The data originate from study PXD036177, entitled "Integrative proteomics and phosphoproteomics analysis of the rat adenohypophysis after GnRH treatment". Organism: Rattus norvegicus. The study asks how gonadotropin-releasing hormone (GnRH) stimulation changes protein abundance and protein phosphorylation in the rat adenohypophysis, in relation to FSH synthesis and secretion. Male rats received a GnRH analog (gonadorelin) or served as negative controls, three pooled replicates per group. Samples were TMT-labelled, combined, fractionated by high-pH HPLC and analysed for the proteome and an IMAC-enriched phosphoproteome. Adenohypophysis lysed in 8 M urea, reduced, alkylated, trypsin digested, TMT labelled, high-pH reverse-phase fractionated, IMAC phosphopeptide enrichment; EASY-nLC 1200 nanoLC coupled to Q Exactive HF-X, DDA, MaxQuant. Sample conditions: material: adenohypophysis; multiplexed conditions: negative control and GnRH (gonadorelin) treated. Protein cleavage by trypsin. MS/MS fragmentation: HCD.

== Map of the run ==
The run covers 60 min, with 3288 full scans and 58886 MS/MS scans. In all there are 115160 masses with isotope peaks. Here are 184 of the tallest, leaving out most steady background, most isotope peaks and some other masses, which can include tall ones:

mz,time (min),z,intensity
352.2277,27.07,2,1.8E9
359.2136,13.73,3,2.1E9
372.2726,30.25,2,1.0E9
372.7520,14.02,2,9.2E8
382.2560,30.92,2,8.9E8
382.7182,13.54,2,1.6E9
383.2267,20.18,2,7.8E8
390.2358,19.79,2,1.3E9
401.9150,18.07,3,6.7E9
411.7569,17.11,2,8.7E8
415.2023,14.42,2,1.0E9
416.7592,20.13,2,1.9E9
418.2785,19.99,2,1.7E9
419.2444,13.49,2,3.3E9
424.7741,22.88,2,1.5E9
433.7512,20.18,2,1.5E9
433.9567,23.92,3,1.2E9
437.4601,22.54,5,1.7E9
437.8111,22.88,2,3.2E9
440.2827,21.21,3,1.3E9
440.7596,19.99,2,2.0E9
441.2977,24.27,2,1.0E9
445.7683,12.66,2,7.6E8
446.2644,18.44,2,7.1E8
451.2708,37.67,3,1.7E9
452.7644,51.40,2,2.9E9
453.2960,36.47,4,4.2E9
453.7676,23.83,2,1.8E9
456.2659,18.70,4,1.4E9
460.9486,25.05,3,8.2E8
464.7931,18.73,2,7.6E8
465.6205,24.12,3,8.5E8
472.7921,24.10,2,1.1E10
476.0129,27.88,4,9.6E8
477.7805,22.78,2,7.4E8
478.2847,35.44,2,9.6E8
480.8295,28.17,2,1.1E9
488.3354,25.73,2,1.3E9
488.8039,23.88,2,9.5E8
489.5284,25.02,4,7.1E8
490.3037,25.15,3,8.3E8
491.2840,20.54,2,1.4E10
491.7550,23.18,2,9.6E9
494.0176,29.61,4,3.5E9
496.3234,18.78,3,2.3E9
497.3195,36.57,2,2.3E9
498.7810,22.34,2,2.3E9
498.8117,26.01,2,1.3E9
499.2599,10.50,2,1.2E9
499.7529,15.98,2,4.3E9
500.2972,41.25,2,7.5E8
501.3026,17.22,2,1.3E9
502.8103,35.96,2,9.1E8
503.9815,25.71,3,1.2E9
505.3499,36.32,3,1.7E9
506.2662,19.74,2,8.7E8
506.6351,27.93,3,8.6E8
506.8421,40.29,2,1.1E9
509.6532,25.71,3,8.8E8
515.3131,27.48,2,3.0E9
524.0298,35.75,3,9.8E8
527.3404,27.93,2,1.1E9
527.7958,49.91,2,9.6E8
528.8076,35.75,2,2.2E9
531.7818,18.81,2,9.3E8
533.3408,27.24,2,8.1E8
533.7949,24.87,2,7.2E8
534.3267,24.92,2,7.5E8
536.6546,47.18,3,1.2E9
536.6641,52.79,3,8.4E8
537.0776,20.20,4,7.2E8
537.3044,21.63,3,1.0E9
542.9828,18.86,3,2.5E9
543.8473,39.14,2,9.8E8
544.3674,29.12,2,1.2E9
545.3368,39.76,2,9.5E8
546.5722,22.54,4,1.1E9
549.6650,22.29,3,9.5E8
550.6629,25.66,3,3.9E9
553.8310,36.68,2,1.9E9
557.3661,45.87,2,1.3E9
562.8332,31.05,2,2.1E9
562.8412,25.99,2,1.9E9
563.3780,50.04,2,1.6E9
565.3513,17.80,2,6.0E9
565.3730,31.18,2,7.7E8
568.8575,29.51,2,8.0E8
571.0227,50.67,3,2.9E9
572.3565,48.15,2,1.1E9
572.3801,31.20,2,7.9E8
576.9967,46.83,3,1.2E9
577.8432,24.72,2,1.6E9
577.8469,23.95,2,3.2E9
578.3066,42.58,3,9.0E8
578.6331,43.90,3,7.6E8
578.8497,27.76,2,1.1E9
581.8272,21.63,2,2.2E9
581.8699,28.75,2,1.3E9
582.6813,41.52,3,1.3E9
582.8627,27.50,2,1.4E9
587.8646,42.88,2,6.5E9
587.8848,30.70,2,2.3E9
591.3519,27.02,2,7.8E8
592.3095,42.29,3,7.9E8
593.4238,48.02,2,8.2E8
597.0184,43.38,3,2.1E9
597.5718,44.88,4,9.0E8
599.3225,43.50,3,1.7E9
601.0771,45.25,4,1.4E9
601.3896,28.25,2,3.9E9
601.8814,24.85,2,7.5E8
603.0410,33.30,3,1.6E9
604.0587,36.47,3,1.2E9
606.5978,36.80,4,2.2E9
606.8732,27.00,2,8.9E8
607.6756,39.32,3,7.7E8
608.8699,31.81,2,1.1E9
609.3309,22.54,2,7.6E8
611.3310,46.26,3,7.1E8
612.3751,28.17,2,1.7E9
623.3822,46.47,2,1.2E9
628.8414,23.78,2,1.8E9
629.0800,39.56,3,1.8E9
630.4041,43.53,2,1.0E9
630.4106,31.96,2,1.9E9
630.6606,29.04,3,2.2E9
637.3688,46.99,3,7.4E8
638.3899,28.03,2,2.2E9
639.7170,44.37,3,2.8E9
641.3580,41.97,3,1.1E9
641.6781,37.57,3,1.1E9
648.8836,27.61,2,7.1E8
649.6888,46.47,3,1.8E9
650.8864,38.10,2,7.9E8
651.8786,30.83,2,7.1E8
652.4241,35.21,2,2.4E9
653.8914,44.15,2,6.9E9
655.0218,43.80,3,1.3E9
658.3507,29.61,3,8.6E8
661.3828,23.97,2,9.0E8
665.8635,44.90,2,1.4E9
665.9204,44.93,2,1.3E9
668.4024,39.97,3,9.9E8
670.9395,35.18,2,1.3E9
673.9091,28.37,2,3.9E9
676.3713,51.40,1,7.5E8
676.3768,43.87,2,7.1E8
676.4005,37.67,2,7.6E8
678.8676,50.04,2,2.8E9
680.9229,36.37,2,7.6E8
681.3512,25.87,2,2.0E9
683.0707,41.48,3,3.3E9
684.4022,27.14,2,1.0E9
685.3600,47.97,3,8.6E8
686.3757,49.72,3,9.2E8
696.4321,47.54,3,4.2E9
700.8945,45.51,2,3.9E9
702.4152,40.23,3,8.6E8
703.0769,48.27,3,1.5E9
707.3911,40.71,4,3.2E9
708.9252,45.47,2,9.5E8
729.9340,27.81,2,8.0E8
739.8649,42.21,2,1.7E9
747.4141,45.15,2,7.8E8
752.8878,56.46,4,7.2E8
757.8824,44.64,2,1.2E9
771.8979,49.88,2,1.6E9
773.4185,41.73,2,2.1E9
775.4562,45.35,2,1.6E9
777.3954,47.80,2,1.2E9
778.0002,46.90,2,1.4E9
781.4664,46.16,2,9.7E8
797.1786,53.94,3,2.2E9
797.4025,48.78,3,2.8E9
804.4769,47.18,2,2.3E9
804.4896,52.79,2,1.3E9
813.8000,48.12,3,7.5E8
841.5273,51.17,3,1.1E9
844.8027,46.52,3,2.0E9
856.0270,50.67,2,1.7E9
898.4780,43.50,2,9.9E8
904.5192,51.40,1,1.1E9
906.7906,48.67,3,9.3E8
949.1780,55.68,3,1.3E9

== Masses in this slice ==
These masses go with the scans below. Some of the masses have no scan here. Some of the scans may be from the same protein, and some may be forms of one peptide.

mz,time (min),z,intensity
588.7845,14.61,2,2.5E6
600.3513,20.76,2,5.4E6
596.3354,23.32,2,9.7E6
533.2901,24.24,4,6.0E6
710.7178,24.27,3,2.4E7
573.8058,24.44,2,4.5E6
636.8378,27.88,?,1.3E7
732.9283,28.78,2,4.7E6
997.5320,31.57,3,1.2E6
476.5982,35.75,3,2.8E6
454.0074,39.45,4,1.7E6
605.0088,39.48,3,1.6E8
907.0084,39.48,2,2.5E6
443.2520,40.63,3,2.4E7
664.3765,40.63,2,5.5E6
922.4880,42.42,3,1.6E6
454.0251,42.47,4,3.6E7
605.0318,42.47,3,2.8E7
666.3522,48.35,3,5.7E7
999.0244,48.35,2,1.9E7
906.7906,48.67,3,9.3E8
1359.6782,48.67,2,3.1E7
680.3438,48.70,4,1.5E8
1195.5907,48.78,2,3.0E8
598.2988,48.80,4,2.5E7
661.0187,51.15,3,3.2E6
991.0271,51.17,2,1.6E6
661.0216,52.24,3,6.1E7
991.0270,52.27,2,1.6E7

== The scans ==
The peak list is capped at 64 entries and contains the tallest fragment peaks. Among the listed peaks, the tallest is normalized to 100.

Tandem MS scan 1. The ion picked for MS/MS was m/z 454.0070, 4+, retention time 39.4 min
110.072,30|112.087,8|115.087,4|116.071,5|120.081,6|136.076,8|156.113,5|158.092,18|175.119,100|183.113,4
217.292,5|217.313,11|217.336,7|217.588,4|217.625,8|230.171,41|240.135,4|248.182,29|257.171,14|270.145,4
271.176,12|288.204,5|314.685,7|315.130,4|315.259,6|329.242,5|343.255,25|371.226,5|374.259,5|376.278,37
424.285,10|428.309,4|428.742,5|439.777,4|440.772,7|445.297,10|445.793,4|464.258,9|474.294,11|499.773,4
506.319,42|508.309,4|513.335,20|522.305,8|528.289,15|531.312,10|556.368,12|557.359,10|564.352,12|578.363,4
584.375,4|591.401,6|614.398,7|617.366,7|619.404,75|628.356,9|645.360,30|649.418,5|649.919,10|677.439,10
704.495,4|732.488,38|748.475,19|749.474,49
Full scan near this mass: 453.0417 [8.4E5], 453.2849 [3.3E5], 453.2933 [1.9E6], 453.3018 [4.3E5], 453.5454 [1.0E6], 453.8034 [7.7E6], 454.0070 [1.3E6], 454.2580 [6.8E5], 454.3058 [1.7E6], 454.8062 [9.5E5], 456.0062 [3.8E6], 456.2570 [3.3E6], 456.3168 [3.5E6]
Peaks accounted for: 376.28 -> y(1), 513.34 -> y(2), 257.17 -> y(2)²⁺, 628.36 -> y(3), 314.69 -> y(3)²⁺, 371.23 -> y(4)²⁺, 428.74 -> y(5)²⁺, 464.26 -> y(6)²⁺, 499.77 -> y(7)²⁺, 528.29 -> y(8)²⁺, 343.26 -> b(1), 474.29 -> b(2), 531.31 -> b(3), 645.36 -> b(4), 315.26 -> a(1), 617.37 -> a(4), 315.13 -> GAAD internal, 110.07 -> immonium H, 230.17 -> cleaved tag
Matches:
1. [TMT6plex]-IMGNLGAADIDHK[TMT6plex] | 99%
Protein: Splicing factor 3B subunit 1 (Sf3b1, G3V7T6)

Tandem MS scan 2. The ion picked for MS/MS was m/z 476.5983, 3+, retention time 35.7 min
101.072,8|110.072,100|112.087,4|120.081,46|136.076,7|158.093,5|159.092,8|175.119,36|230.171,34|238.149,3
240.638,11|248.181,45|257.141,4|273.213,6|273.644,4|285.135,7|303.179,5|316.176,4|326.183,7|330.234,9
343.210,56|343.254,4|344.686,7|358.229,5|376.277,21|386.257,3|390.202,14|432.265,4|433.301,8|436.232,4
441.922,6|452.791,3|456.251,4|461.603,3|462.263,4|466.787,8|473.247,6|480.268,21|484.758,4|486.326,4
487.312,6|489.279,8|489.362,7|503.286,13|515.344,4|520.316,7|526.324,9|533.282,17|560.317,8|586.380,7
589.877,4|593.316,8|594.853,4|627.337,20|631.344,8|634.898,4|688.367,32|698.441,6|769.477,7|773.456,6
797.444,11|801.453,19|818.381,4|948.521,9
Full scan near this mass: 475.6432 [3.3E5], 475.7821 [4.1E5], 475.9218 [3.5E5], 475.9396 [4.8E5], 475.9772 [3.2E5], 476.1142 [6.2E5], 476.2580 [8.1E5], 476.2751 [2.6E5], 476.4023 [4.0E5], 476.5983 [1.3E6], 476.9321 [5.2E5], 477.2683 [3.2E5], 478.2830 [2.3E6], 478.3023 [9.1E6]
Peaks accounted for: 175.12 -> y(1), 343.21 -> y(3), 480.27 -> y(4), 240.64 -> y(4)²⁺, 627.34 -> y(5), 797.44 -> y(7), 390.20 -> b(1), 503.29 -> b(2), 631.34 -> b(3), 688.37 -> b(4), 801.45 -> b(5), 948.52 -> b(6), 158.09 -> y(1)-NH3, 326.18 -> y(3)-NH3, 773.46 -> a(5), 257.14 -> FH-CO internal, 285.14 -> FH internal, 101.07 -> immonium Q, 110.07 -> immonium H, 112.09 -> immonium R-NH3, 120.08 -> immonium F, 230.17 -> cleaved tag
Matches:
1. [TMT6plex]-C[Carbamidomethyl]LQGLFHPAR | 99%
Protein: Splicing factor 3B subunit 1 (Sf3b1, G3V7T6)

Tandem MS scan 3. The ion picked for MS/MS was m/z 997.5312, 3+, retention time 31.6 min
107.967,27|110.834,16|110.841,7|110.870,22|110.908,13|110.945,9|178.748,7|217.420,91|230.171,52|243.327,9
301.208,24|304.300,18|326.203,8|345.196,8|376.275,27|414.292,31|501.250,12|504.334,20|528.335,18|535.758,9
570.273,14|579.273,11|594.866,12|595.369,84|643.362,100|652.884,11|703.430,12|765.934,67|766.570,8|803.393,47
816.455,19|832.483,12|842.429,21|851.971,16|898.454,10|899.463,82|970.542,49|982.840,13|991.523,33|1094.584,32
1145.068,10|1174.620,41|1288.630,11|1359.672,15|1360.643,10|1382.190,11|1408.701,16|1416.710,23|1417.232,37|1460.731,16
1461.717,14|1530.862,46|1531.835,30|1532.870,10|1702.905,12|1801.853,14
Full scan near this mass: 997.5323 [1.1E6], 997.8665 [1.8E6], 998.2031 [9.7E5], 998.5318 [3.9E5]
Peaks accounted for: 376.28 -> y(1), 504.33 -> y(2), 703.43 -> y(4), 832.48 -> y(5), 595.37 -> y(6)²⁺, 652.88 -> y(7)²⁺, 1530.86 -> y(9), 765.93 -> y(9)²⁺, 816.46 -> y(10)²⁺, 851.97 -> y(11)²⁺, 1094.58 -> y(16)²⁺, 1174.62 -> y(17)²⁺, 301.21 -> b(1), 414.29 -> b(2), 528.34 -> b(3), 643.36 -> b(4), 803.39 -> b(5), 1288.63 -> b(10), 1359.67 -> b(11), 1460.73 -> b(12), 1801.85 -> b(15), 991.52 -> precursor-H2O³⁺, 230.17 -> cleaved tag
Matches:
1. [TMT6plex]-AINDC[Carbamidomethyl]PTSSLATPEDK[TMT6plex]EQAQK[TMT6plex] | 99%
Protein: Prolactin (Prl, P01237)

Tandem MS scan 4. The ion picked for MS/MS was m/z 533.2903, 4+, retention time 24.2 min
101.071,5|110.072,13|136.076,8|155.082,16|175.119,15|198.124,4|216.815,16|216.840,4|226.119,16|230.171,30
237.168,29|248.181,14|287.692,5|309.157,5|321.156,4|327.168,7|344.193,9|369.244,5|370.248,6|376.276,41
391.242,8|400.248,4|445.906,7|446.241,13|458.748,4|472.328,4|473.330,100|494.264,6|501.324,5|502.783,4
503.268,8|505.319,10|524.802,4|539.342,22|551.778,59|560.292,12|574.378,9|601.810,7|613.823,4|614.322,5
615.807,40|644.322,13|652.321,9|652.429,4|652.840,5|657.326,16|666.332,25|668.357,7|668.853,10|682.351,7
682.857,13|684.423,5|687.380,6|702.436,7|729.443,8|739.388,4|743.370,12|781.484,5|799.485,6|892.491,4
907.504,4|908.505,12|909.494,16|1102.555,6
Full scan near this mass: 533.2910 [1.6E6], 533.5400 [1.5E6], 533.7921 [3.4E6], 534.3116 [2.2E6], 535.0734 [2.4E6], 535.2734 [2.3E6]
Peaks accounted for: 376.28 -> y(1), 473.33 -> y(2), 237.17 -> y(2)²⁺, 574.38 -> y(3), 287.69 -> y(3)²⁺, 702.44 -> y(5), 799.49 -> y(6), 400.25 -> y(6)²⁺, 687.38 -> b(3), 344.19 -> b(3)²⁺, 458.75 -> b(5)²⁺, 494.26 -> b(6)²⁺, 1102.56 -> b(7), 551.78 -> b(7)²⁺, 615.81 -> b(8)²⁺, 666.33 -> b(9)²⁺, 743.37 -> b(11)²⁺, 684.42 -> y(5)-H2O, 781.48 -> y(6)-H2O, 391.24 -> y(6)-H2O²⁺, 657.33 -> b(9)-H2O²⁺, 155.08 -> PG internal, 226.12 -> PGA internal, 309.16 -> QTP-H2O internal, 327.17 -> QTP internal, 101.07 -> immonium Q, 230.17 -> cleaved tag
Matches:
1. [TMT6plex]-RWDQTADQTPGATPK[TMT6plex] | 99%
Protein: Splicing factor 3B subunit 1 (Sf3b1, G3V7T6)

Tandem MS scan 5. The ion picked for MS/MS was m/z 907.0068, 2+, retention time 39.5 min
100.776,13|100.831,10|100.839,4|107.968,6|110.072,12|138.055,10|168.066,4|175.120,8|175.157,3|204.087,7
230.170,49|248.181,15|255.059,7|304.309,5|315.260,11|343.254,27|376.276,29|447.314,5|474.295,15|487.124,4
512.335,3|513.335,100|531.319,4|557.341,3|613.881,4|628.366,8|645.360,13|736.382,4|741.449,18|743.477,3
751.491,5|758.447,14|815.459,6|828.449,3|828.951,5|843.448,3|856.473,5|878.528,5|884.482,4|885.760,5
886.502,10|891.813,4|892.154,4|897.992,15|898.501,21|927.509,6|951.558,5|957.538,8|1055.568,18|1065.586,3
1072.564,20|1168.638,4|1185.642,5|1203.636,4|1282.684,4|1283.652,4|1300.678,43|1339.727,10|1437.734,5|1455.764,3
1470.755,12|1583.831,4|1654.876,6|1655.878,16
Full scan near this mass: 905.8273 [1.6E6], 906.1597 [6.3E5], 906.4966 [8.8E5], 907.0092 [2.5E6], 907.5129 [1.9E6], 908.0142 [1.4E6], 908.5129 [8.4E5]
Same neutral mass as scan 1, at another charge and at about the same time. Recurring here: scan 1's b(1), b(2), b(3), b(4), y(1), y(2) and y(3).
Peaks accounted for: 376.28 -> y(1), 513.34 -> y(2), 628.37 -> y(3), 741.45 -> y(4), 856.47 -> y(5), 927.51 -> y(6), 1055.57 -> y(8), 1282.68 -> y(10), 1339.73 -> y(11), 1470.76 -> y(12), 343.25 -> b(1), 474.30 -> b(2), 531.32 -> b(3), 645.36 -> b(4), 758.45 -> b(5), 815.46 -> b(6), 886.50 -> b(7), 957.54 -> b(8), 1072.56 -> b(9), 1185.64 -> b(10), 1300.68 -> b(11), 1437.73 -> b(12), 1283.65 -> b(11)-NH3, 315.26 -> a(1), 897.99 -> precursor-H2O²⁺, 898.50 -> precursor-NH3²⁺, 110.07 -> immonium H, 230.17 -> cleaved tag
Matches:
1. [TMT6plex]-IMGNLGAADIDHK[TMT6plex] | 99%
Protein: Splicing factor 3B subunit 1 (Sf3b1, G3V7T6)

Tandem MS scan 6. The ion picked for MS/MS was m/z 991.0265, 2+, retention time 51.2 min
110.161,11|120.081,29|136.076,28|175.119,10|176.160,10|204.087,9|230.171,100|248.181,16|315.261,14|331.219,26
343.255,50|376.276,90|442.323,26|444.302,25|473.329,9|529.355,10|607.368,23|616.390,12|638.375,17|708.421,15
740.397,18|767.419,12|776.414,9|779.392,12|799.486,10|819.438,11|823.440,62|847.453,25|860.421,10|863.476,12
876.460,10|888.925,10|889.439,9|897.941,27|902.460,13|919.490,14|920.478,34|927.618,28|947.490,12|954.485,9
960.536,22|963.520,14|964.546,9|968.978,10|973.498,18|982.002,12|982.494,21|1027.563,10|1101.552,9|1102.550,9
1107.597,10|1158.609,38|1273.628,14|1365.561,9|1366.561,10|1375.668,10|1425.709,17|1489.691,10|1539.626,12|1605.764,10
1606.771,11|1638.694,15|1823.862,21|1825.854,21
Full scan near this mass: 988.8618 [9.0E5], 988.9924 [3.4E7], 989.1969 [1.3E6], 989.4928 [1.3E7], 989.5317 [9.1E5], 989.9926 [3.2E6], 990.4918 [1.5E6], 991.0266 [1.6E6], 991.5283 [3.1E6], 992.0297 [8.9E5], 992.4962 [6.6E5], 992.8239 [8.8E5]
Peaks accounted for: 376.28 -> y(1), 638.38 -> y(3), 767.42 -> y(4), 1027.56 -> y(6), 1158.61 -> y(7), 1273.63 -> y(8), 331.22 -> b(1), 444.30 -> b(2), 607.37 -> b(3), 708.42 -> b(4), 823.44 -> b(5), 954.49 -> b(6), 1101.55 -> b(7), 1605.76 -> b(11), 863.48 -> y(5)-NH3, 982.00 -> precursor-H2O²⁺, 982.49 -> precursor-NH3²⁺, 120.08 -> immonium F, 136.08 -> immonium Y, 230.17 -> cleaved tag, 1102.55 -> b(7) iso1, 1606.77 -> b(11) iso1
Matches:
1. [TMT6plex]-TLYTDMFIEFDK[TMT6plex] | 99%
Protein: Prolactin (Prl, P01237)

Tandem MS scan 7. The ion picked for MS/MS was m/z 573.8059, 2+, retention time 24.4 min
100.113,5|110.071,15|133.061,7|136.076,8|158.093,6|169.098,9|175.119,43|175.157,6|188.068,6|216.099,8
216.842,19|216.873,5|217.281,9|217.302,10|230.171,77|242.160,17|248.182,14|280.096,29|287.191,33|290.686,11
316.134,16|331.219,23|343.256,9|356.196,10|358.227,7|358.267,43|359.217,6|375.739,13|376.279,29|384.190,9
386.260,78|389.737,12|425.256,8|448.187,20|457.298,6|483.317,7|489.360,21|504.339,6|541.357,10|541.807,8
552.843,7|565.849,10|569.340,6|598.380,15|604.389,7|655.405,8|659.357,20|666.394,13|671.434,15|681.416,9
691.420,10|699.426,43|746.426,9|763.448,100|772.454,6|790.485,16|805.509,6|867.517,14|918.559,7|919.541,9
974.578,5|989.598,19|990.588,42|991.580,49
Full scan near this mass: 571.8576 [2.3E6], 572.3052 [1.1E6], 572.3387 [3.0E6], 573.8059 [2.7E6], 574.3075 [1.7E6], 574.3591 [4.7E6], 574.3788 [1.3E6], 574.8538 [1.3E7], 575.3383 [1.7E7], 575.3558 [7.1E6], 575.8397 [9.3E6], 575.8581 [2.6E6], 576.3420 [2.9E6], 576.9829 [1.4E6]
Peaks accounted for: 133.06 -> y(1), 280.10 -> y(2), 448.19 -> y(4), 331.22 -> b(1), 541.36 -> b(3), 598.38 -> b(4), 699.43 -> b(5), 867.52 -> b(7), 216.10 -> y(2)-CH4SO, 384.19 -> y(4)-CH4SO, 681.42 -> b(5)-H2O, 671.43 -> a(5), 541.81 -> precursor-CH4SO²⁺, 230.17 -> cleaved tag
Matches:
1. [TMT6plex]-TPIGTPAM[Oxidation]N | 99%
Protein: Splicing factor 3B subunit 1 (Sf3b1, G3V7T6)

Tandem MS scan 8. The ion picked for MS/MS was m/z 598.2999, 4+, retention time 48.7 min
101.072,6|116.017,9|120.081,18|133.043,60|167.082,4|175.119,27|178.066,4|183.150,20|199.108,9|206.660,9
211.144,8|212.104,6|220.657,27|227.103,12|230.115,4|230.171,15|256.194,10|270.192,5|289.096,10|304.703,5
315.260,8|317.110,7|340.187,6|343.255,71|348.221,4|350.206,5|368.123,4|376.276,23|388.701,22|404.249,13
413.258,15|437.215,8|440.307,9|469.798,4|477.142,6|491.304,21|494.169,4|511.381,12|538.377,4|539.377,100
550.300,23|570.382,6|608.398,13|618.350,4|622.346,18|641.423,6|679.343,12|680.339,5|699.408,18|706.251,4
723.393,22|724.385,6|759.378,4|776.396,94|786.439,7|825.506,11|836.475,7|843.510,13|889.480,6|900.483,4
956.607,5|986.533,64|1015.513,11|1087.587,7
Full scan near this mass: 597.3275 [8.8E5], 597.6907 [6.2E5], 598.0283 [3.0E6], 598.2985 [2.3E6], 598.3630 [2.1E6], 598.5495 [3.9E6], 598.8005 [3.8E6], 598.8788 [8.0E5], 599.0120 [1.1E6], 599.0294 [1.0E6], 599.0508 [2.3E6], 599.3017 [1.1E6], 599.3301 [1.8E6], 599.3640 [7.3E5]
Peaks accounted for: 175.12 -> y(1), 437.22 -> y(3), 550.30 -> y(4), 679.34 -> y(5), 776.40 -> y(6), 388.70 -> y(6)²⁺, 889.48 -> y(7), 986.53 -> y(8), 1087.59 -> y(9), 343.26 -> b(1), 440.31 -> b(2), 539.38 -> b(3), 699.41 -> b(4), 786.44 -> b(5), 900.48 -> b(7), 1015.51 -> b(8), 315.26 -> a(1), 511.38 -> a(3), 183.15 -> PL-CO internal, 199.11 -> TP internal, 211.14 -> PL internal, 212.10 -> QT-H2O internal, 227.10 -> PE internal, 230.12 -> QT internal, 289.10 -> C[Carbamidomethyl]Q internal, 317.11 -> SGGD internal, 340.19 -> LPE internal, 101.07 -> immonium Q, 120.08 -> immonium F, 133.04 -> immonium C(cam), 230.17 -> cleaved tag
Matches:
1. [TMT6plex]-LPVC[Carbamidomethyl]SGGDC[Carbamidomethyl]QTPLPELFDR | 99%
Protein: Prolactin (Prl, P01237)

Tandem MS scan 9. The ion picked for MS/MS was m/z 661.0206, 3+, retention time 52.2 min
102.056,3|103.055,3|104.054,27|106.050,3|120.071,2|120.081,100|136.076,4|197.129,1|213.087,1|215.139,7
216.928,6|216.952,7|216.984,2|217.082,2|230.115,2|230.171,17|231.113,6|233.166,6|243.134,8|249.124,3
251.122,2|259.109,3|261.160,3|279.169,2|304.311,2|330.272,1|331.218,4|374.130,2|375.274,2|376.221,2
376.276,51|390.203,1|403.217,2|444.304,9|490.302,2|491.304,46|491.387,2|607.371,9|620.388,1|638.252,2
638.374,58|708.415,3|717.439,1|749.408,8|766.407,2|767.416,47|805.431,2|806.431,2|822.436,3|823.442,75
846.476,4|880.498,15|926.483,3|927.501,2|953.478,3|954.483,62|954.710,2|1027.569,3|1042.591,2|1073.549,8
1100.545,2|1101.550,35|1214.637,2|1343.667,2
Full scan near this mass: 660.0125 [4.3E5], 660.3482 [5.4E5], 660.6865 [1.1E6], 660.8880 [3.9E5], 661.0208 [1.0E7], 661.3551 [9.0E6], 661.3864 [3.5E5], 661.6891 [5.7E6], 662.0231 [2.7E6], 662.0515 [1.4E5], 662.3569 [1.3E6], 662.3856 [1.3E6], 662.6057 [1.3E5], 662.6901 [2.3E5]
Same neutral mass as scan 6, at another charge. Recurring here: that scan's b(4), b(5), b(6), b(7), y(1), y(3), y(4) and y(6).
Peaks accounted for: 376.28 -> y(1), 491.30 -> y(2), 638.37 -> y(3), 767.42 -> y(4), 880.50 -> y(5), 1027.57 -> y(6), 331.22 -> b(1), 444.30 -> b(2), 607.37 -> b(3), 708.42 -> b(4), 823.44 -> b(5), 954.48 -> b(6), 1101.55 -> b(7), 1214.64 -> b(8), 1343.67 -> b(9), 749.41 -> y(4)-H2O, 805.43 -> b(5)-H2O, 926.48 -> a(6), 215.14 -> IE-CO internal, 217.08 -> TD internal, 233.17 -> FI-CO internal, 243.13 -> IE internal, 261.16 -> FI internal, 390.20 -> FIE internal, 102.06 -> immonium E, 104.05 -> immonium M, 120.08 -> immonium F, 136.08 -> immonium Y, 230.17 -> cleaved tag, 806.43 -> b(5)-H2O iso1
Matches:
1. [TMT6plex]-TLYTDMFIEFDK[TMT6plex] | 99%
Protein: Prolactin (Prl, P01237)

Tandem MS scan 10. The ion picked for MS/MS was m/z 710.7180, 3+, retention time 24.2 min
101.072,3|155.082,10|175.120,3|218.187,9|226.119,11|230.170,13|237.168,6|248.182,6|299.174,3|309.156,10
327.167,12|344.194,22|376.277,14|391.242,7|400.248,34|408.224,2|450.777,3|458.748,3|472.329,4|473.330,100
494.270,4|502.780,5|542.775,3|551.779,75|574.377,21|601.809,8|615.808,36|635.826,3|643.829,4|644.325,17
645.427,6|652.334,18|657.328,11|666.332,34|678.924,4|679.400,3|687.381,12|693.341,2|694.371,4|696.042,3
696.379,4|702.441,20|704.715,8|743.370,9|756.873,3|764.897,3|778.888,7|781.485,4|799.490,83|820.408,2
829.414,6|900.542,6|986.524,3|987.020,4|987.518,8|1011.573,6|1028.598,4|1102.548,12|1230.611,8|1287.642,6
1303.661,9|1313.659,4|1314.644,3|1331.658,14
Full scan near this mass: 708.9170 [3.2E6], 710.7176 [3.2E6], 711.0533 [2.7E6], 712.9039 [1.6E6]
The same neutral mass as scan 4, at another charge and at about the same time. The peaks in common include scan 4's b(11)²⁺, y(1), y(2), y(2)²⁺, y(3), y(5), y(6) and y(6)²⁺.
Peaks accounted for: 376.28 -> y(1), 473.33 -> y(2), 237.17 -> y(2)²⁺, 574.38 -> y(3), 702.44 -> y(5), 799.49 -> y(6), 400.25 -> y(6)²⁺, 900.54 -> y(7), 450.78 -> y(7)²⁺, 1028.60 -> y(8), 687.38 -> b(3), 344.19 -> b(3)²⁺, 408.22 -> b(4)²⁺, 458.75 -> b(5)²⁺, 987.52 -> b(6), 494.27 -> b(6)²⁺, 1102.55 -> b(7), 551.78 -> b(7)²⁺, 1230.61 -> b(8), 615.81 -> b(8)²⁺, 1331.66 -> b(9), 666.33 -> b(9)²⁺, 743.37 -> b(11)²⁺, 778.89 -> b(12)²⁺, 829.41 -> b(13)²⁺, 781.49 -> y(6)-H2O, 391.24 -> y(6)-H2O²⁺, 1011.57 -> y(8)-NH3, 542.78 -> b(7)-H2O²⁺, 1313.66 -> b(9)-H2O, 657.33 -> b(9)-H2O²⁺, 820.41 -> b(13)-H2O²⁺, 1303.66 -> a(9), 704.72 -> precursor-H2O³⁺, 155.08 -> PG internal, 226.12 -> PGA internal, 309.16 -> QTP-H2O internal, 327.17 -> QTP internal, 101.07 -> immonium Q, 230.17 -> cleaved tag
Matches:
1. [TMT6plex]-RWDQTADQTPGATPK[TMT6plex] | 99%
Protein: Splicing factor 3B subunit 1 (Sf3b1, G3V7T6)

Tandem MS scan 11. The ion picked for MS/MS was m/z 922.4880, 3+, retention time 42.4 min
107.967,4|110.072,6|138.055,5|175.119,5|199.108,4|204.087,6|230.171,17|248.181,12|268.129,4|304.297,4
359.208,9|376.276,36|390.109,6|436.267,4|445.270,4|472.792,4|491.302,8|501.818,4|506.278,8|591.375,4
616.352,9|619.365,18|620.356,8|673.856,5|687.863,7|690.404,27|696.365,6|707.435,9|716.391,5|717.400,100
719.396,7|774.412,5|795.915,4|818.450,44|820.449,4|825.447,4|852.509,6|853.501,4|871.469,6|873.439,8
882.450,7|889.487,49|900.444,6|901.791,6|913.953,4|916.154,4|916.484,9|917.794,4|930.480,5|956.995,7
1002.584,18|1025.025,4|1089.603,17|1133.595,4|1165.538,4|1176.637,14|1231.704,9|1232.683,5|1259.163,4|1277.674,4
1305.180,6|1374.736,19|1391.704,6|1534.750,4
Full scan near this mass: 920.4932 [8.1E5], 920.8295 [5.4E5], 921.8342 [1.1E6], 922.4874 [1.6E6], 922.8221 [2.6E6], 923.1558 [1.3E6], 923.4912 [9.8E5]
Peaks accounted for: 376.28 -> y(1), 491.30 -> y(2), 620.36 -> y(3), 717.40 -> y(4), 359.21 -> y(4)²⁺, 818.45 -> y(5), 889.49 -> y(6), 1002.58 -> y(7), 1089.60 -> y(8), 1176.64 -> y(9), 1277.67 -> y(10), 1374.74 -> y(11), 687.86 -> y(11)²⁺, 1534.75 -> y(12), 445.27 -> b(6)²⁺, 501.82 -> b(7)²⁺, 1231.70 -> b(9), 616.35 -> b(9)²⁺, 1391.70 -> b(10), 696.37 -> b(10)²⁺, 882.45 -> b(14)²⁺, 1025.03 -> b(17)²⁺, 871.47 -> y(6)-H2O, 436.27 -> b(6)-H2O²⁺, 873.44 -> b(14)-H2O²⁺, 930.48 -> b(15)-NH3²⁺, 916.48 -> precursor-H2O³⁺, 199.11 -> PT internal, 390.11 -> NDC[Carbamidomethyl] internal, 230.17 -> cleaved tag
Matches:
1. EFIAK[TMT6plex]AINDC[Carbamidomethyl]PTSSLATPEDK[TMT6plex] | 98%
Protein: Prolactin (Prl, P01237)

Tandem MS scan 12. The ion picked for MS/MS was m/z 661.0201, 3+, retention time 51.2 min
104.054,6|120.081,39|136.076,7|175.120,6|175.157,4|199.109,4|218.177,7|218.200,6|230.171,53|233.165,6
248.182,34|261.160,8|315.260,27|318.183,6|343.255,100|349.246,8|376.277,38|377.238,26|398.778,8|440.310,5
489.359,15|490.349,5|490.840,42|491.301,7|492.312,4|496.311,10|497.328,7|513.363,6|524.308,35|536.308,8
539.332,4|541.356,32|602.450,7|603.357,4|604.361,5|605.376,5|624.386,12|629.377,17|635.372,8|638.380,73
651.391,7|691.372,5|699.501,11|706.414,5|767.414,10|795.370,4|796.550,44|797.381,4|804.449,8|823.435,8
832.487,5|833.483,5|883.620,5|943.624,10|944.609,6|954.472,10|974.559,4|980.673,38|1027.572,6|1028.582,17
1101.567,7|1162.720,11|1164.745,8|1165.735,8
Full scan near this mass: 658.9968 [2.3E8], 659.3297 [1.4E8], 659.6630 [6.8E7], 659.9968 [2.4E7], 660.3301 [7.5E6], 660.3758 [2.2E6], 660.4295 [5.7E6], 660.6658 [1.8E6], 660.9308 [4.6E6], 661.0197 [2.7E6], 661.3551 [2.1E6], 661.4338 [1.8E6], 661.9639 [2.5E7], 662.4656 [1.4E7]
The same neutral mass as scan 6, in a different charge state and at about the same time. Shared peaks include that scan's b(5), b(6), b(7), y(1), y(3), y(4) and y(6).
Peaks accounted for: 376.28 -> y(1), 491.30 -> y(2), 638.38 -> y(3), 767.41 -> y(4), 1027.57 -> y(6), 823.44 -> b(5), 954.47 -> b(6), 1101.57 -> b(7), 104.05 -> immonium M, 120.08 -> immonium F, 136.08 -> immonium Y, 230.17 -> cleaved tag
Matches:
1. [TMT6plex]-TLYTDMFIEFDK[TMT6plex] | 95%
Protein: Prolactin (Prl, P01237)

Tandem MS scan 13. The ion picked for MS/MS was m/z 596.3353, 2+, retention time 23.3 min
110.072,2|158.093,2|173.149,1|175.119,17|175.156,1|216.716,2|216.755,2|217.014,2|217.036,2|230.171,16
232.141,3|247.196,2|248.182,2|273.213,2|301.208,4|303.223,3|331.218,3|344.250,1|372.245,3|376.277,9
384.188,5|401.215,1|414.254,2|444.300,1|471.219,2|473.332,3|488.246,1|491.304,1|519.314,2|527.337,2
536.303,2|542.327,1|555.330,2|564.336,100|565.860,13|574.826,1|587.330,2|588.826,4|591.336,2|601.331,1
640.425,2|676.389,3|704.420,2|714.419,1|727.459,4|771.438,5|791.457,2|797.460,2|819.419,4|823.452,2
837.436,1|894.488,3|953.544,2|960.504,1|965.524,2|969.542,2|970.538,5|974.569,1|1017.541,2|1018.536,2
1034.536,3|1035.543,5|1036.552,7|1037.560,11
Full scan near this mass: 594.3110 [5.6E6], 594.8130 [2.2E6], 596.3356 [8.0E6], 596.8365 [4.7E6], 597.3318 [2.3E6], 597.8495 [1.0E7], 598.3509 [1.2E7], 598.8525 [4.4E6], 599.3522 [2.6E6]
Peaks accounted for: 175.12 -> y(1), 401.22 -> y(3), 488.25 -> y(4), 601.33 -> y(5), 714.42 -> y(6), 331.22 -> b(1), 591.34 -> b(3), 704.42 -> b(4), 791.46 -> b(5), 1017.54 -> b(7), 158.09 -> y(1)-NH3, 384.19 -> y(3)-NH3, 471.22 -> y(4)-NH3, 414.25 -> b(2)-CH4SO, 527.34 -> b(3)-CH4SO, 640.43 -> b(4)-CH4SO, 727.46 -> b(5)-CH4SO, 303.22 -> a(1), 564.34 -> precursor-CH4SO²⁺, 587.33 -> precursor-H2O²⁺, 230.17 -> cleaved tag, 1018.54 -> b(7) iso1
Matches:
1. [TMT6plex]-TM[Oxidation]IISPER | 90%
Protein: Splicing factor 3B subunit 1 (Sf3b1, G3V7T6)

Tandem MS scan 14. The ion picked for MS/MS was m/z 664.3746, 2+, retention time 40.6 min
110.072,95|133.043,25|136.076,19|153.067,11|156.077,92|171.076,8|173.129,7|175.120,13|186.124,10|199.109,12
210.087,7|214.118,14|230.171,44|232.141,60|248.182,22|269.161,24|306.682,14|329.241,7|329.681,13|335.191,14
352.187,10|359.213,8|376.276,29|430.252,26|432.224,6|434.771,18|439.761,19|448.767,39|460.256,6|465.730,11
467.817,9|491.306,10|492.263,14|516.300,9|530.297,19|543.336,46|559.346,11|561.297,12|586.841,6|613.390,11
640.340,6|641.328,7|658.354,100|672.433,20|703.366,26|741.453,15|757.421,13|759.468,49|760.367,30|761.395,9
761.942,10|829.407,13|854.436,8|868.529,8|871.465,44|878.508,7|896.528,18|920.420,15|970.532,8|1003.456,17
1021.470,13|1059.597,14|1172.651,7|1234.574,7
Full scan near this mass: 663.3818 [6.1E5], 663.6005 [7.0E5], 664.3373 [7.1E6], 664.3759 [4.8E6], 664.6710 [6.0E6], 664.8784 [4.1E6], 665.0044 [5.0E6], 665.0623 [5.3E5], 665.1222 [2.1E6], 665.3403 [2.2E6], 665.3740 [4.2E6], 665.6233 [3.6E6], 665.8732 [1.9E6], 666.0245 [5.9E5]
Peaks accounted for: 156.08 -> y(1), 269.16 -> y(2), 432.22 -> y(3), 329.24 -> b(1), 559.35 -> b(3), 672.43 -> b(4), 759.47 -> b(5), 896.53 -> b(6), 448.77 -> b(6)²⁺, 1059.60 -> b(7), 530.30 -> b(7)²⁺, 586.84 -> b(8)²⁺, 741.45 -> b(5)-H2O, 878.51 -> b(6)-H2O, 439.76 -> b(6)-H2O²⁺, 868.53 -> a(6), 110.07 -> immonium H, 136.08 -> immonium Y, 230.17 -> cleaved tag
Matches:
1. [TMT6plex]-VVMLSHYIH | 99%
Protein: Prolactin (Prl, P01237)

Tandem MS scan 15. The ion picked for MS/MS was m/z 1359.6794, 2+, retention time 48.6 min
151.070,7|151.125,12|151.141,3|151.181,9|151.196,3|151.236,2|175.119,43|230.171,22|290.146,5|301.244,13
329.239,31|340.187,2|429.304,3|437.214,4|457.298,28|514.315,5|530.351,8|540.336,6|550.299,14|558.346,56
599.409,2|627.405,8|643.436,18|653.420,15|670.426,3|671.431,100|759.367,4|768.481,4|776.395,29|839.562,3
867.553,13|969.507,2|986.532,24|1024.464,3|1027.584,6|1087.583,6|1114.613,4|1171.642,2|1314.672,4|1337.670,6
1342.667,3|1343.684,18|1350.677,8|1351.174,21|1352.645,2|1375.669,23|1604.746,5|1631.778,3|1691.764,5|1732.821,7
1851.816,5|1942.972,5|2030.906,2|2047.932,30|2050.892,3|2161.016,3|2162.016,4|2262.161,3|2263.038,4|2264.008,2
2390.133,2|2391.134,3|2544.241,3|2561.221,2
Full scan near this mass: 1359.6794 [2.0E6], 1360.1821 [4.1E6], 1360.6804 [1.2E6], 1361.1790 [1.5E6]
Compared with scan 8, this peptide measures about 328.17 Da heavier. Shared peaks include that scan's y(1), y(3), y(4), y(6), y(8) and y(9). Shifted by that mass: scan 8's b(1) to 671.43 (b(4) here), b(2) to 768.48 (b(5) here), b(3) to 867.55 (b(6) here), b(4) to 1027.58 (b(7) here), b(5) to 1114.61 (b(8) here).
Peaks accounted for: 175.12 -> y(1), 290.15 -> y(2), 437.21 -> y(3), 550.30 -> y(4), 776.40 -> y(6), 986.53 -> y(8), 1087.58 -> y(9), 1375.67 -> y(11), 1604.75 -> y(14), 1691.76 -> y(15), 1851.82 -> y(16), 2047.93 -> y(18), 1024.46 -> y(18)²⁺, 2161.02 -> y(19), 2390.13 -> y(21), 329.24 -> b(1), 457.30 -> b(2), 558.35 -> b(3), 671.43 -> b(4), 768.48 -> b(5), 867.55 -> b(6), 1027.58 -> b(7), 1114.61 -> b(8), 1171.64 -> b(9), 1343.68 -> b(11), 1631.78 -> b(13), 1732.82 -> b(14), 1942.97 -> b(16), 2544.24 -> b(21), 759.37 -> y(6)-NH3, 969.51 -> y(8)-NH3, 2030.91 -> y(18)-NH3, 540.34 -> b(3)-H2O, 653.42 -> b(4)-H2O, 301.24 -> a(1), 429.30 -> a(2), 530.35 -> a(3), 643.44 -> a(4), 839.56 -> a(6), 1350.68 -> precursor-H2O²⁺, 1351.17 -> precursor-NH3²⁺, 340.19 -> LPE internal, 230.17 -> cleaved tag, 2162.02 -> y(19) iso1, 2391.13 -> y(21) iso1
Matches:
1. [TMT6plex]-VQTLPVC[Carbamidomethyl]SGGDC[Carbamidomethyl]QTPLPELFDR | 99%
Protein: Prolactin (Prl, P01237)

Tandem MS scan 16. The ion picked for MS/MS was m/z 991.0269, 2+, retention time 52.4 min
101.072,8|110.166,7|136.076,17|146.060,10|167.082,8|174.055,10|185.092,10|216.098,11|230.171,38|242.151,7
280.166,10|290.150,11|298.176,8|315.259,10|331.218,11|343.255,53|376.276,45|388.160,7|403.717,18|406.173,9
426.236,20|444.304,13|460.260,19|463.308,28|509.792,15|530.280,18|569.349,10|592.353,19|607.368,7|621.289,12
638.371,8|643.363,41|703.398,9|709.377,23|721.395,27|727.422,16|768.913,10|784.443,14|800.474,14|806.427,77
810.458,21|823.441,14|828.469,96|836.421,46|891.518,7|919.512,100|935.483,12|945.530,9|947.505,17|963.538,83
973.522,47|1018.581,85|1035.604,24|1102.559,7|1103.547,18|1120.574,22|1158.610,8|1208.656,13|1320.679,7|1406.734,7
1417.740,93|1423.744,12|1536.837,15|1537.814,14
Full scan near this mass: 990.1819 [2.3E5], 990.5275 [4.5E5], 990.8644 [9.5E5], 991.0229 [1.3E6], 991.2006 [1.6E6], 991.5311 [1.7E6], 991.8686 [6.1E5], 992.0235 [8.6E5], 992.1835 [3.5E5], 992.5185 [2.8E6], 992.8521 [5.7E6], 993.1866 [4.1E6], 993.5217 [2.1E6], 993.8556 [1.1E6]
The same neutral mass as scan 9, at another charge and at about the same time. Shared peaks include scan 9's b(1), b(2), b(3), b(5), y(1) and y(3).
Peaks accounted for: 376.28 -> y(1), 638.37 -> y(3), 1158.61 -> y(7), 331.22 -> b(1), 444.30 -> b(2), 607.37 -> b(3), 823.44 -> b(5), 136.08 -> immonium Y, 230.17 -> cleaved tag
Matches:
1. [TMT6plex]-TLYTDMFIEFDK[TMT6plex] | 60%
Protein: Prolactin (Prl, P01237), if the peptide is right

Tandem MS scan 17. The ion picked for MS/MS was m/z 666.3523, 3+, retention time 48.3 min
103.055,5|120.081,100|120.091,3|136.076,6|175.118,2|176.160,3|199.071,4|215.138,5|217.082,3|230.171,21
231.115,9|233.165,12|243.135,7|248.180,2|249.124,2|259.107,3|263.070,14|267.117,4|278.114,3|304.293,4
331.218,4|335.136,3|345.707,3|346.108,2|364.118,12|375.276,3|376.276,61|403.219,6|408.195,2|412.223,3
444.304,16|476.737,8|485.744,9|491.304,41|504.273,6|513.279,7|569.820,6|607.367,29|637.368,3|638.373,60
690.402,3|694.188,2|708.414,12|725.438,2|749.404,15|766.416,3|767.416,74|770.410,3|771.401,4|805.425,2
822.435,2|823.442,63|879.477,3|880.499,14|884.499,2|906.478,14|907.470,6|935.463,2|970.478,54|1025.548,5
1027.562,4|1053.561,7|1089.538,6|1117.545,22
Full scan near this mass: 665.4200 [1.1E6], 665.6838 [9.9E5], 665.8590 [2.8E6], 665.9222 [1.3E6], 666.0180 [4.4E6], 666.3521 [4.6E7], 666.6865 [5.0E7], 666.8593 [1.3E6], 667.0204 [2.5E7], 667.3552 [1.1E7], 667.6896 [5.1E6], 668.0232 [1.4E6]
Relative to scan 9, this peptide measures about 16.00 Da heavier. Shared peaks include that scan's b(4), b(5), y(1), y(2), y(3), y(4), y(5) and y(6). Shifted by that mass: scan 9's b(6) to 970.48, b(7) to 1117.55.
Peaks accounted for: 376.28 -> y(1), 491.30 -> y(2), 638.37 -> y(3), 767.42 -> y(4), 880.50 -> y(5), 1027.56 -> y(6), 331.22 -> b(1), 444.30 -> b(2), 607.37 -> b(3), 708.41 -> b(4), 823.44 -> b(5), 970.48 -> b(6), 1117.55 -> b(7), 749.40 -> y(4)-H2O, 690.40 -> b(4)-H2O, 805.43 -> b(5)-H2O, 906.48 -> b(6)-CH4SO, 199.07 -> TD-H2O internal, 215.14 -> IE-CO internal, 217.08 -> TD internal, 243.14 -> IE internal, 263.07 -> DM[Oxidation] internal, 346.11 -> TDM[Oxidation]-H2O internal, 364.12 -> TDM[Oxidation] internal, 408.20 -> M[Oxidation]FI internal, 120.08 -> immonium F, 136.08 -> immonium Y, 230.17 -> cleaved tag
Matches:
1. [TMT6plex]-TLYTDM[Oxidation]FIEFDK[TMT6plex] | 99%
Protein: Prolactin (Prl, P01237)

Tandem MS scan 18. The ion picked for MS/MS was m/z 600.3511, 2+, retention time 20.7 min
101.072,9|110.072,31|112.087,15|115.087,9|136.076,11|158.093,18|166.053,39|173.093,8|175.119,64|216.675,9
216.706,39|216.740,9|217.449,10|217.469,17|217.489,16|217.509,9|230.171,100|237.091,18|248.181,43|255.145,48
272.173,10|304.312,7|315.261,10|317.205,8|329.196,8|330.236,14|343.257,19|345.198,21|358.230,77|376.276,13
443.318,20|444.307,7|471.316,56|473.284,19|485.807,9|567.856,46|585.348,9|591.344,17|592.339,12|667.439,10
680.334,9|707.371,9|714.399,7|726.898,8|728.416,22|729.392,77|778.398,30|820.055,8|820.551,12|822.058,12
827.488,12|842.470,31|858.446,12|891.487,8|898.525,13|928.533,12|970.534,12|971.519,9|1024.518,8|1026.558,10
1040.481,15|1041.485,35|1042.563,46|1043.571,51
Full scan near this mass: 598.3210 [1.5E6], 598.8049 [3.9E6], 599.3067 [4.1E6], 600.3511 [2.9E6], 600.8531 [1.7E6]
Peaks accounted for: 175.12 -> y(1), 272.17 -> y(2), 729.39 -> y(7), 842.47 -> y(8), 358.23 -> b(1), 471.32 -> b(2), 667.44 -> b(4), 928.53 -> b(7), 158.09 -> y(1)-NH3, 255.15 -> y(2)-NH3, 330.24 -> a(1), 443.32 -> a(2), 591.34 -> precursor-H2O²⁺, 101.07 -> immonium Q, 112.09 -> immonium R-NH3, 230.17 -> cleaved tag
Matches:
1. [TMT6plex]-QIPVSSSPR | 98%
Protein: RCG35397 (Tmem88, A6HFR0)

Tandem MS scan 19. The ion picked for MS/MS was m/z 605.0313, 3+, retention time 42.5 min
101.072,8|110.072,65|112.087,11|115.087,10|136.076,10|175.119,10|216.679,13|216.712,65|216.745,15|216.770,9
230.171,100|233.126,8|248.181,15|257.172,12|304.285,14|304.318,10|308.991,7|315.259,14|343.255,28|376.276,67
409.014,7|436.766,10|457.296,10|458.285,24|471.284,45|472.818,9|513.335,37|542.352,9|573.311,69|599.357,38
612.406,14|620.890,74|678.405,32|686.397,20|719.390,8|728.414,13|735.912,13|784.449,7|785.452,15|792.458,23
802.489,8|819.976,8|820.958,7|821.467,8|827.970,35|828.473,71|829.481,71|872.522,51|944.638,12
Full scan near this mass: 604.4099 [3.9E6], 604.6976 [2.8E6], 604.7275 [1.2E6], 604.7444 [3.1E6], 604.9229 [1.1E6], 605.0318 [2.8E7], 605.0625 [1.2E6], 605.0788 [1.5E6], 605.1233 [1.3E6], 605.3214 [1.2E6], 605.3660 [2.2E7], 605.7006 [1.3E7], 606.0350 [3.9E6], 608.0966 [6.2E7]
Peaks accounted for: 376.28 -> y(1), 513.34 -> y(2), 257.17 -> y(2)²⁺, 612.41 -> y(3), 872.52 -> y(5), 436.77 -> y(5)²⁺, 620.89 -> y(8)²⁺, 678.41 -> y(9)²⁺, 735.91 -> y(10)²⁺, 343.26 -> b(1), 458.29 -> b(2), 573.31 -> b(3), 686.40 -> b(4), 785.45 -> b(5), 471.28 -> b(6)²⁺, 315.26 -> a(1), 599.36 -> precursor-NH3³⁺, 110.07 -> immonium H, 112.09 -> immonium R-NH3, 136.08 -> immonium Y, 230.17 -> cleaved tag
Matches:
1. [TMT6plex]-LDDLVRPYVHK[TMT6plex] | 99%
Protein: Splicing factor 3B subunit 1 (Sf3b1, G3V7T6)

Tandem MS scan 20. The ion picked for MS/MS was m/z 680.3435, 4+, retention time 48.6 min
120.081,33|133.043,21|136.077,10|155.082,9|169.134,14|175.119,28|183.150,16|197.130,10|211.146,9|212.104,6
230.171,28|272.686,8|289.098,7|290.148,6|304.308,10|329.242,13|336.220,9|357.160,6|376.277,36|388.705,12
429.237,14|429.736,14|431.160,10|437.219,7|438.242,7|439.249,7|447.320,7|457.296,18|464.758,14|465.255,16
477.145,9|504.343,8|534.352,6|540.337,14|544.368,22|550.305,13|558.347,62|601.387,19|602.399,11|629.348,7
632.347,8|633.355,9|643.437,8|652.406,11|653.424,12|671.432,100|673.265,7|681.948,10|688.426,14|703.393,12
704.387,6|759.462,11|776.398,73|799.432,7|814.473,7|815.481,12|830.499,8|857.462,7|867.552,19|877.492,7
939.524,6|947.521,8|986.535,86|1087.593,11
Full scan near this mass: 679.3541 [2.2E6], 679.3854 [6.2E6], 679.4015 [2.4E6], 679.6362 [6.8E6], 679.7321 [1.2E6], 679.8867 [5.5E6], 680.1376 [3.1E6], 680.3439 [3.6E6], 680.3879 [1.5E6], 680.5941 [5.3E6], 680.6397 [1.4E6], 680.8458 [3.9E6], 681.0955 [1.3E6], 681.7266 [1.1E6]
Same neutral mass as scan 15, in a different charge state and at about the same time. The peaks in common include that scan's b(6), y(1), y(2), y(3), y(4), y(6), y(8) and y(9).
Peaks accounted for: 175.12 -> y(1), 290.15 -> y(2), 437.22 -> y(3), 550.31 -> y(4), 776.40 -> y(6), 388.71 -> y(6)²⁺, 986.54 -> y(8), 1087.59 -> y(9), 329.24 -> b(1), 457.30 -> b(2), 558.35 -> b(3), 671.43 -> b(4), 867.55 -> b(6), 540.34 -> b(3)-H2O, 653.42 -> b(4)-H2O, 643.44 -> a(4), 169.13 -> PV-CO internal, 183.15 -> LP-CO internal, 197.13 -> PV internal, 211.15 -> LP internal, 289.10 -> C[Carbamidomethyl]Q internal, 357.16 -> PVC[Carbamidomethyl] internal, 120.08 -> immonium F, 133.04 -> immonium C(cam), 230.17 -> cleaved tag
Matches:
1. [TMT6plex]-VQTLPVC[Carbamidomethyl]SGGDC[Carbamidomethyl]QTPLPELFDR | 99%
Protein: Prolactin (Prl, P01237)

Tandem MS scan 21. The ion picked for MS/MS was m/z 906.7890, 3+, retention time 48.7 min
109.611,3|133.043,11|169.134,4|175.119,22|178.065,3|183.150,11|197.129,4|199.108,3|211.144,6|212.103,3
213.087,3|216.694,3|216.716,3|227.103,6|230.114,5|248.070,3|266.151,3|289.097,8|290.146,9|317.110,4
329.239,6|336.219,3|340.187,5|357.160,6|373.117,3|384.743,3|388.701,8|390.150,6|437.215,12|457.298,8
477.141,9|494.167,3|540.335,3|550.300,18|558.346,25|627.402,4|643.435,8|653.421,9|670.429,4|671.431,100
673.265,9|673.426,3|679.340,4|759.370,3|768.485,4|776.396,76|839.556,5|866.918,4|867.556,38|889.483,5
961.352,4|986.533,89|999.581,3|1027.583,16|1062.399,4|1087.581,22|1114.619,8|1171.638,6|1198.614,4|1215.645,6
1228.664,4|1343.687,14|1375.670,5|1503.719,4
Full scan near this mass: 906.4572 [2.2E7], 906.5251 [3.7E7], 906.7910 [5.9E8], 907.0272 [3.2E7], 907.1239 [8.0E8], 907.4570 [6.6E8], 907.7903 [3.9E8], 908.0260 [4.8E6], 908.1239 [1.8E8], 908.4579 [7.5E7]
Same neutral mass as scan 20, in a different charge state and at about the same time. Shared peaks include scan 20's y(1), y(2), y(3), y(4), y(6), y(6)²⁺, y(8) and y(9).
Peaks accounted for: 175.12 -> y(1), 290.15 -> y(2), 437.22 -> y(3), 550.30 -> y(4), 679.34 -> y(5), 776.40 -> y(6), 388.70 -> y(6)²⁺, 889.48 -> y(7), 986.53 -> y(8), 1087.58 -> y(9), 1215.65 -> y(10), 1375.67 -> y(11), 329.24 -> b(1), 457.30 -> b(2), 558.35 -> b(3), 671.43 -> b(4), 768.49 -> b(5), 867.56 -> b(6), 1027.58 -> b(7), 1114.62 -> b(8), 1171.64 -> b(9), 1228.66 -> b(10), 1343.69 -> b(11), 1503.72 -> b(12), 759.37 -> y(6)-NH3, 1198.61 -> y(10)-NH3, 540.34 -> b(3)-H2O, 653.42 -> b(4)-H2O, 643.44 -> a(4), 839.56 -> a(6), 169.13 -> PV-CO internal, 183.15 -> LP-CO internal, 197.13 -> PV internal, 199.11 -> TP internal, 211.14 -> LP internal, 212.10 -> QT-H2O internal, 227.10 -> PE internal, 230.11 -> QT internal, 248.07 -> C[Carbamidomethyl]S internal, 289.10 -> C[Carbamidomethyl]Q internal, 317.11 -> SGGD internal, 340.19 -> LPE internal, 357.16 -> PVC[Carbamidomethyl] internal, 133.04 -> immonium C(cam)
Matches:
1. [TMT6plex]-VQTLPVC[Carbamidomethyl]SGGDC[Carbamidomethyl]QTPLPELFDR | 99%
Protein: Prolactin (Prl, P01237)

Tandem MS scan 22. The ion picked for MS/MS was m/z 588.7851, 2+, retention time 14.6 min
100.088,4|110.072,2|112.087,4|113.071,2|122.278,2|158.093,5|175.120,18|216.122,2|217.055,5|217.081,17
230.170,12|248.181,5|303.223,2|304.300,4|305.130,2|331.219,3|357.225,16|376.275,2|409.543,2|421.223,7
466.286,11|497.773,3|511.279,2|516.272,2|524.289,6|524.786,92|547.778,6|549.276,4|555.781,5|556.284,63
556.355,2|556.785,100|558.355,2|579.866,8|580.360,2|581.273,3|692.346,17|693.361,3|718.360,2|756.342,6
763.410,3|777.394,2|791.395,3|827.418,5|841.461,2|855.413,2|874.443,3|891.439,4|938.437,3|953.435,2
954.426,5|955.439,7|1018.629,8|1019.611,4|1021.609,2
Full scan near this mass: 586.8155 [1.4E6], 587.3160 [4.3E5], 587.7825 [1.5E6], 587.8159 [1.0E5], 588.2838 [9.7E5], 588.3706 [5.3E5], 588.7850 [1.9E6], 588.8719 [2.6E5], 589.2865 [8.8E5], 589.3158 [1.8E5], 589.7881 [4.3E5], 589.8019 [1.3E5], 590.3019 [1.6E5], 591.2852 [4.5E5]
Peaks accounted for: 175.12 -> y(1), 421.22 -> y(3), 331.22 -> b(1), 756.34 -> b(4), 855.41 -> b(5), 158.09 -> y(1)-NH3, 305.13 -> y(2)-NH3, 357.23 -> y(3)-CH4SO, 692.35 -> b(4)-CH4SO, 303.22 -> a(1), 466.29 -> a(2), 827.42 -> a(5), 556.79 -> precursor-CH4SO²⁺, 112.09 -> immonium R-NH3, 230.17 -> cleaved tag
Matches:
1. [TMT6plex]-TYM[Oxidation]DVM[Oxidation]R | 90%
Protein: Splicing factor 3B subunit 1 (Sf3b1, G3V7T6)

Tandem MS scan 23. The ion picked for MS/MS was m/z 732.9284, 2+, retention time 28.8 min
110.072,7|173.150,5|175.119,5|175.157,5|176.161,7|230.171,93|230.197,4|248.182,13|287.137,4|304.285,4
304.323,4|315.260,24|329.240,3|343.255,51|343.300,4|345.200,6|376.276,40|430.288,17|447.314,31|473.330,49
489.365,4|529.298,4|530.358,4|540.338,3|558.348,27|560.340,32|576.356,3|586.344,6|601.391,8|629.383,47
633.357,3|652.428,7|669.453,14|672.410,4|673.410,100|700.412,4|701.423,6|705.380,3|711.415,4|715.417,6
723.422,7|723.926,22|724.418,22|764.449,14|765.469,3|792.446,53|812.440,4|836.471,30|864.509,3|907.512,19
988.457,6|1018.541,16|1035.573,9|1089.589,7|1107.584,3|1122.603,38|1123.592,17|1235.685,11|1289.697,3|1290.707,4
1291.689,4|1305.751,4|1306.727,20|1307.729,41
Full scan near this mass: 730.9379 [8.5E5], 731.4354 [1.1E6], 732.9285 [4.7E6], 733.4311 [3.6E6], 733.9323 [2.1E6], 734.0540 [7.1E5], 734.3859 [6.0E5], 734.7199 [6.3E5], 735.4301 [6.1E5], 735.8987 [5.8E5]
Peaks accounted for: 376.28 -> y(1), 447.31 -> y(2), 576.36 -> y(3), 673.41 -> y(4), 836.47 -> y(5), 907.51 -> y(6), 1035.57 -> y(7), 1122.60 -> y(8), 343.26 -> b(1), 430.29 -> b(2), 558.35 -> b(3), 629.38 -> b(4), 792.45 -> b(5), 1018.54 -> b(7), 1089.59 -> b(8), 540.34 -> b(3)-H2O, 315.26 -> a(1), 601.39 -> a(4), 764.45 -> a(5), 723.93 -> precursor-H2O²⁺, 724.42 -> precursor-NH3²⁺, 287.14 -> SQA internal, 230.17 -> cleaved tag
Matches:
1. [TMT6plex]-ISQAYPEAK[TMT6plex] | 99%
Protein: Prolactin (Prl, P01237)

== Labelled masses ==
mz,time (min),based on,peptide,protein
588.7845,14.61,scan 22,[TMT6plex]-TYM[Oxidation]DVM[Oxidation]R,Sf3b1
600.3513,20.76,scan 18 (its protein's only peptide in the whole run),[TMT6plex]-QIPVSSSPR,Tmem88 (rests on one peptide)
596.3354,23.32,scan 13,[TMT6plex]-TM[Oxidation]IISPER,Sf3b1
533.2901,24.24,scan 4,[TMT6plex]-RWDQTADQTPGATPK[TMT6plex],Sf3b1
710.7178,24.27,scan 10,[TMT6plex]-RWDQTADQTPGATPK[TMT6plex],Sf3b1
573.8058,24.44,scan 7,[TMT6plex]-TPIGTPAM[Oxidation]N,Sf3b1
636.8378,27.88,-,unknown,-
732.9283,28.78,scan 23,[TMT6plex]-ISQAYPEAK[TMT6plex],Prl
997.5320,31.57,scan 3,[TMT6plex]-AINDC[Carbamidomethyl]PTSSLATPEDK[TMT6plex]EQAQK[TMT6plex],Prl
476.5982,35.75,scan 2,[TMT6plex]-C[Carbamidomethyl]LQGLFHPAR,Sf3b1
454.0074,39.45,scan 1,[TMT6plex]-IMGNLGAADIDHK[TMT6plex],Sf3b1
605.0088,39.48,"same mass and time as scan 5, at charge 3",[TMT6plex]-IMGNLGAADIDHK[TMT6plex],Sf3b1
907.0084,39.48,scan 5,[TMT6plex]-IMGNLGAADIDHK[TMT6plex],Sf3b1
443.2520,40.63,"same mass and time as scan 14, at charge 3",[TMT6plex]-VVMLSHYIH,Prl
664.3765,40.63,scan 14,[TMT6plex]-VVMLSHYIH,Prl
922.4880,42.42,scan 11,EFIAK[TMT6plex]AINDC[Carbamidomethyl]PTSSLATPEDK[TMT6plex],Prl
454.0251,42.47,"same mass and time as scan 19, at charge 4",[TMT6plex]-LDDLVRPYVHK[TMT6plex],Sf3b1
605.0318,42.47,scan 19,[TMT6plex]-LDDLVRPYVHK[TMT6plex],Sf3b1
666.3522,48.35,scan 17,[TMT6plex]-TLYTDM[Oxidation]FIEFDK[TMT6plex],Prl
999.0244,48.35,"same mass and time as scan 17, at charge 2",[TMT6plex]-TLYTDM[Oxidation]FIEFDK[TMT6plex],Prl
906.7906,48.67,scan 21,[TMT6plex]-VQTLPVC[Carbamidomethyl]SGGDC[Carbamidomethyl]QTPLPELFDR,Prl
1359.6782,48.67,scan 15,[TMT6plex]-VQTLPVC[Carbamidomethyl]SGGDC[Carbamidomethyl]QTPLPELFDR,Prl
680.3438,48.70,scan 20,[TMT6plex]-VQTLPVC[Carbamidomethyl]SGGDC[Carbamidomethyl]QTPLPELFDR,Prl
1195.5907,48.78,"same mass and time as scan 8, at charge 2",[TMT6plex]-LPVC[Carbamidomethyl]SGGDC[Carbamidomethyl]QTPLPELFDR,Prl
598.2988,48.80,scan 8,[TMT6plex]-LPVC[Carbamidomethyl]SGGDC[Carbamidomethyl]QTPLPELFDR,Prl
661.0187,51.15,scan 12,[TMT6plex]-TLYTDMFIEFDK[TMT6plex],Prl
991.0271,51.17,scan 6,[TMT6plex]-TLYTDMFIEFDK[TMT6plex],Prl
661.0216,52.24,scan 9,[TMT6plex]-TLYTDMFIEFDK[TMT6plex],Prl
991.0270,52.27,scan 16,[TMT6plex]-TLYTDMFIEFDK[TMT6plex] (uncertain),"Prl, if the peptide is right"

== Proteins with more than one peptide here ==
- Scans 1, 2, 4, 5, 7, 10, 13, 19 and 22: 7 peptides of Splicing factor 3B subunit 1 (Sf3b1, G3V7T6). These scans cover residues 125-132, 151-157, 199-213, 358-366, 563-573, 875-887 and 1250-1259 of its 1304 residues.
- Scans 3, 6, 8, 9, 11, 12, 14, 15, 17, 20, 21 and 23: 7 peptides of Prolactin (Prl, P01237). These scans cover residues 27-69, 76-101 and 161-169 of its 226 residues. Scan 16 may belong here too.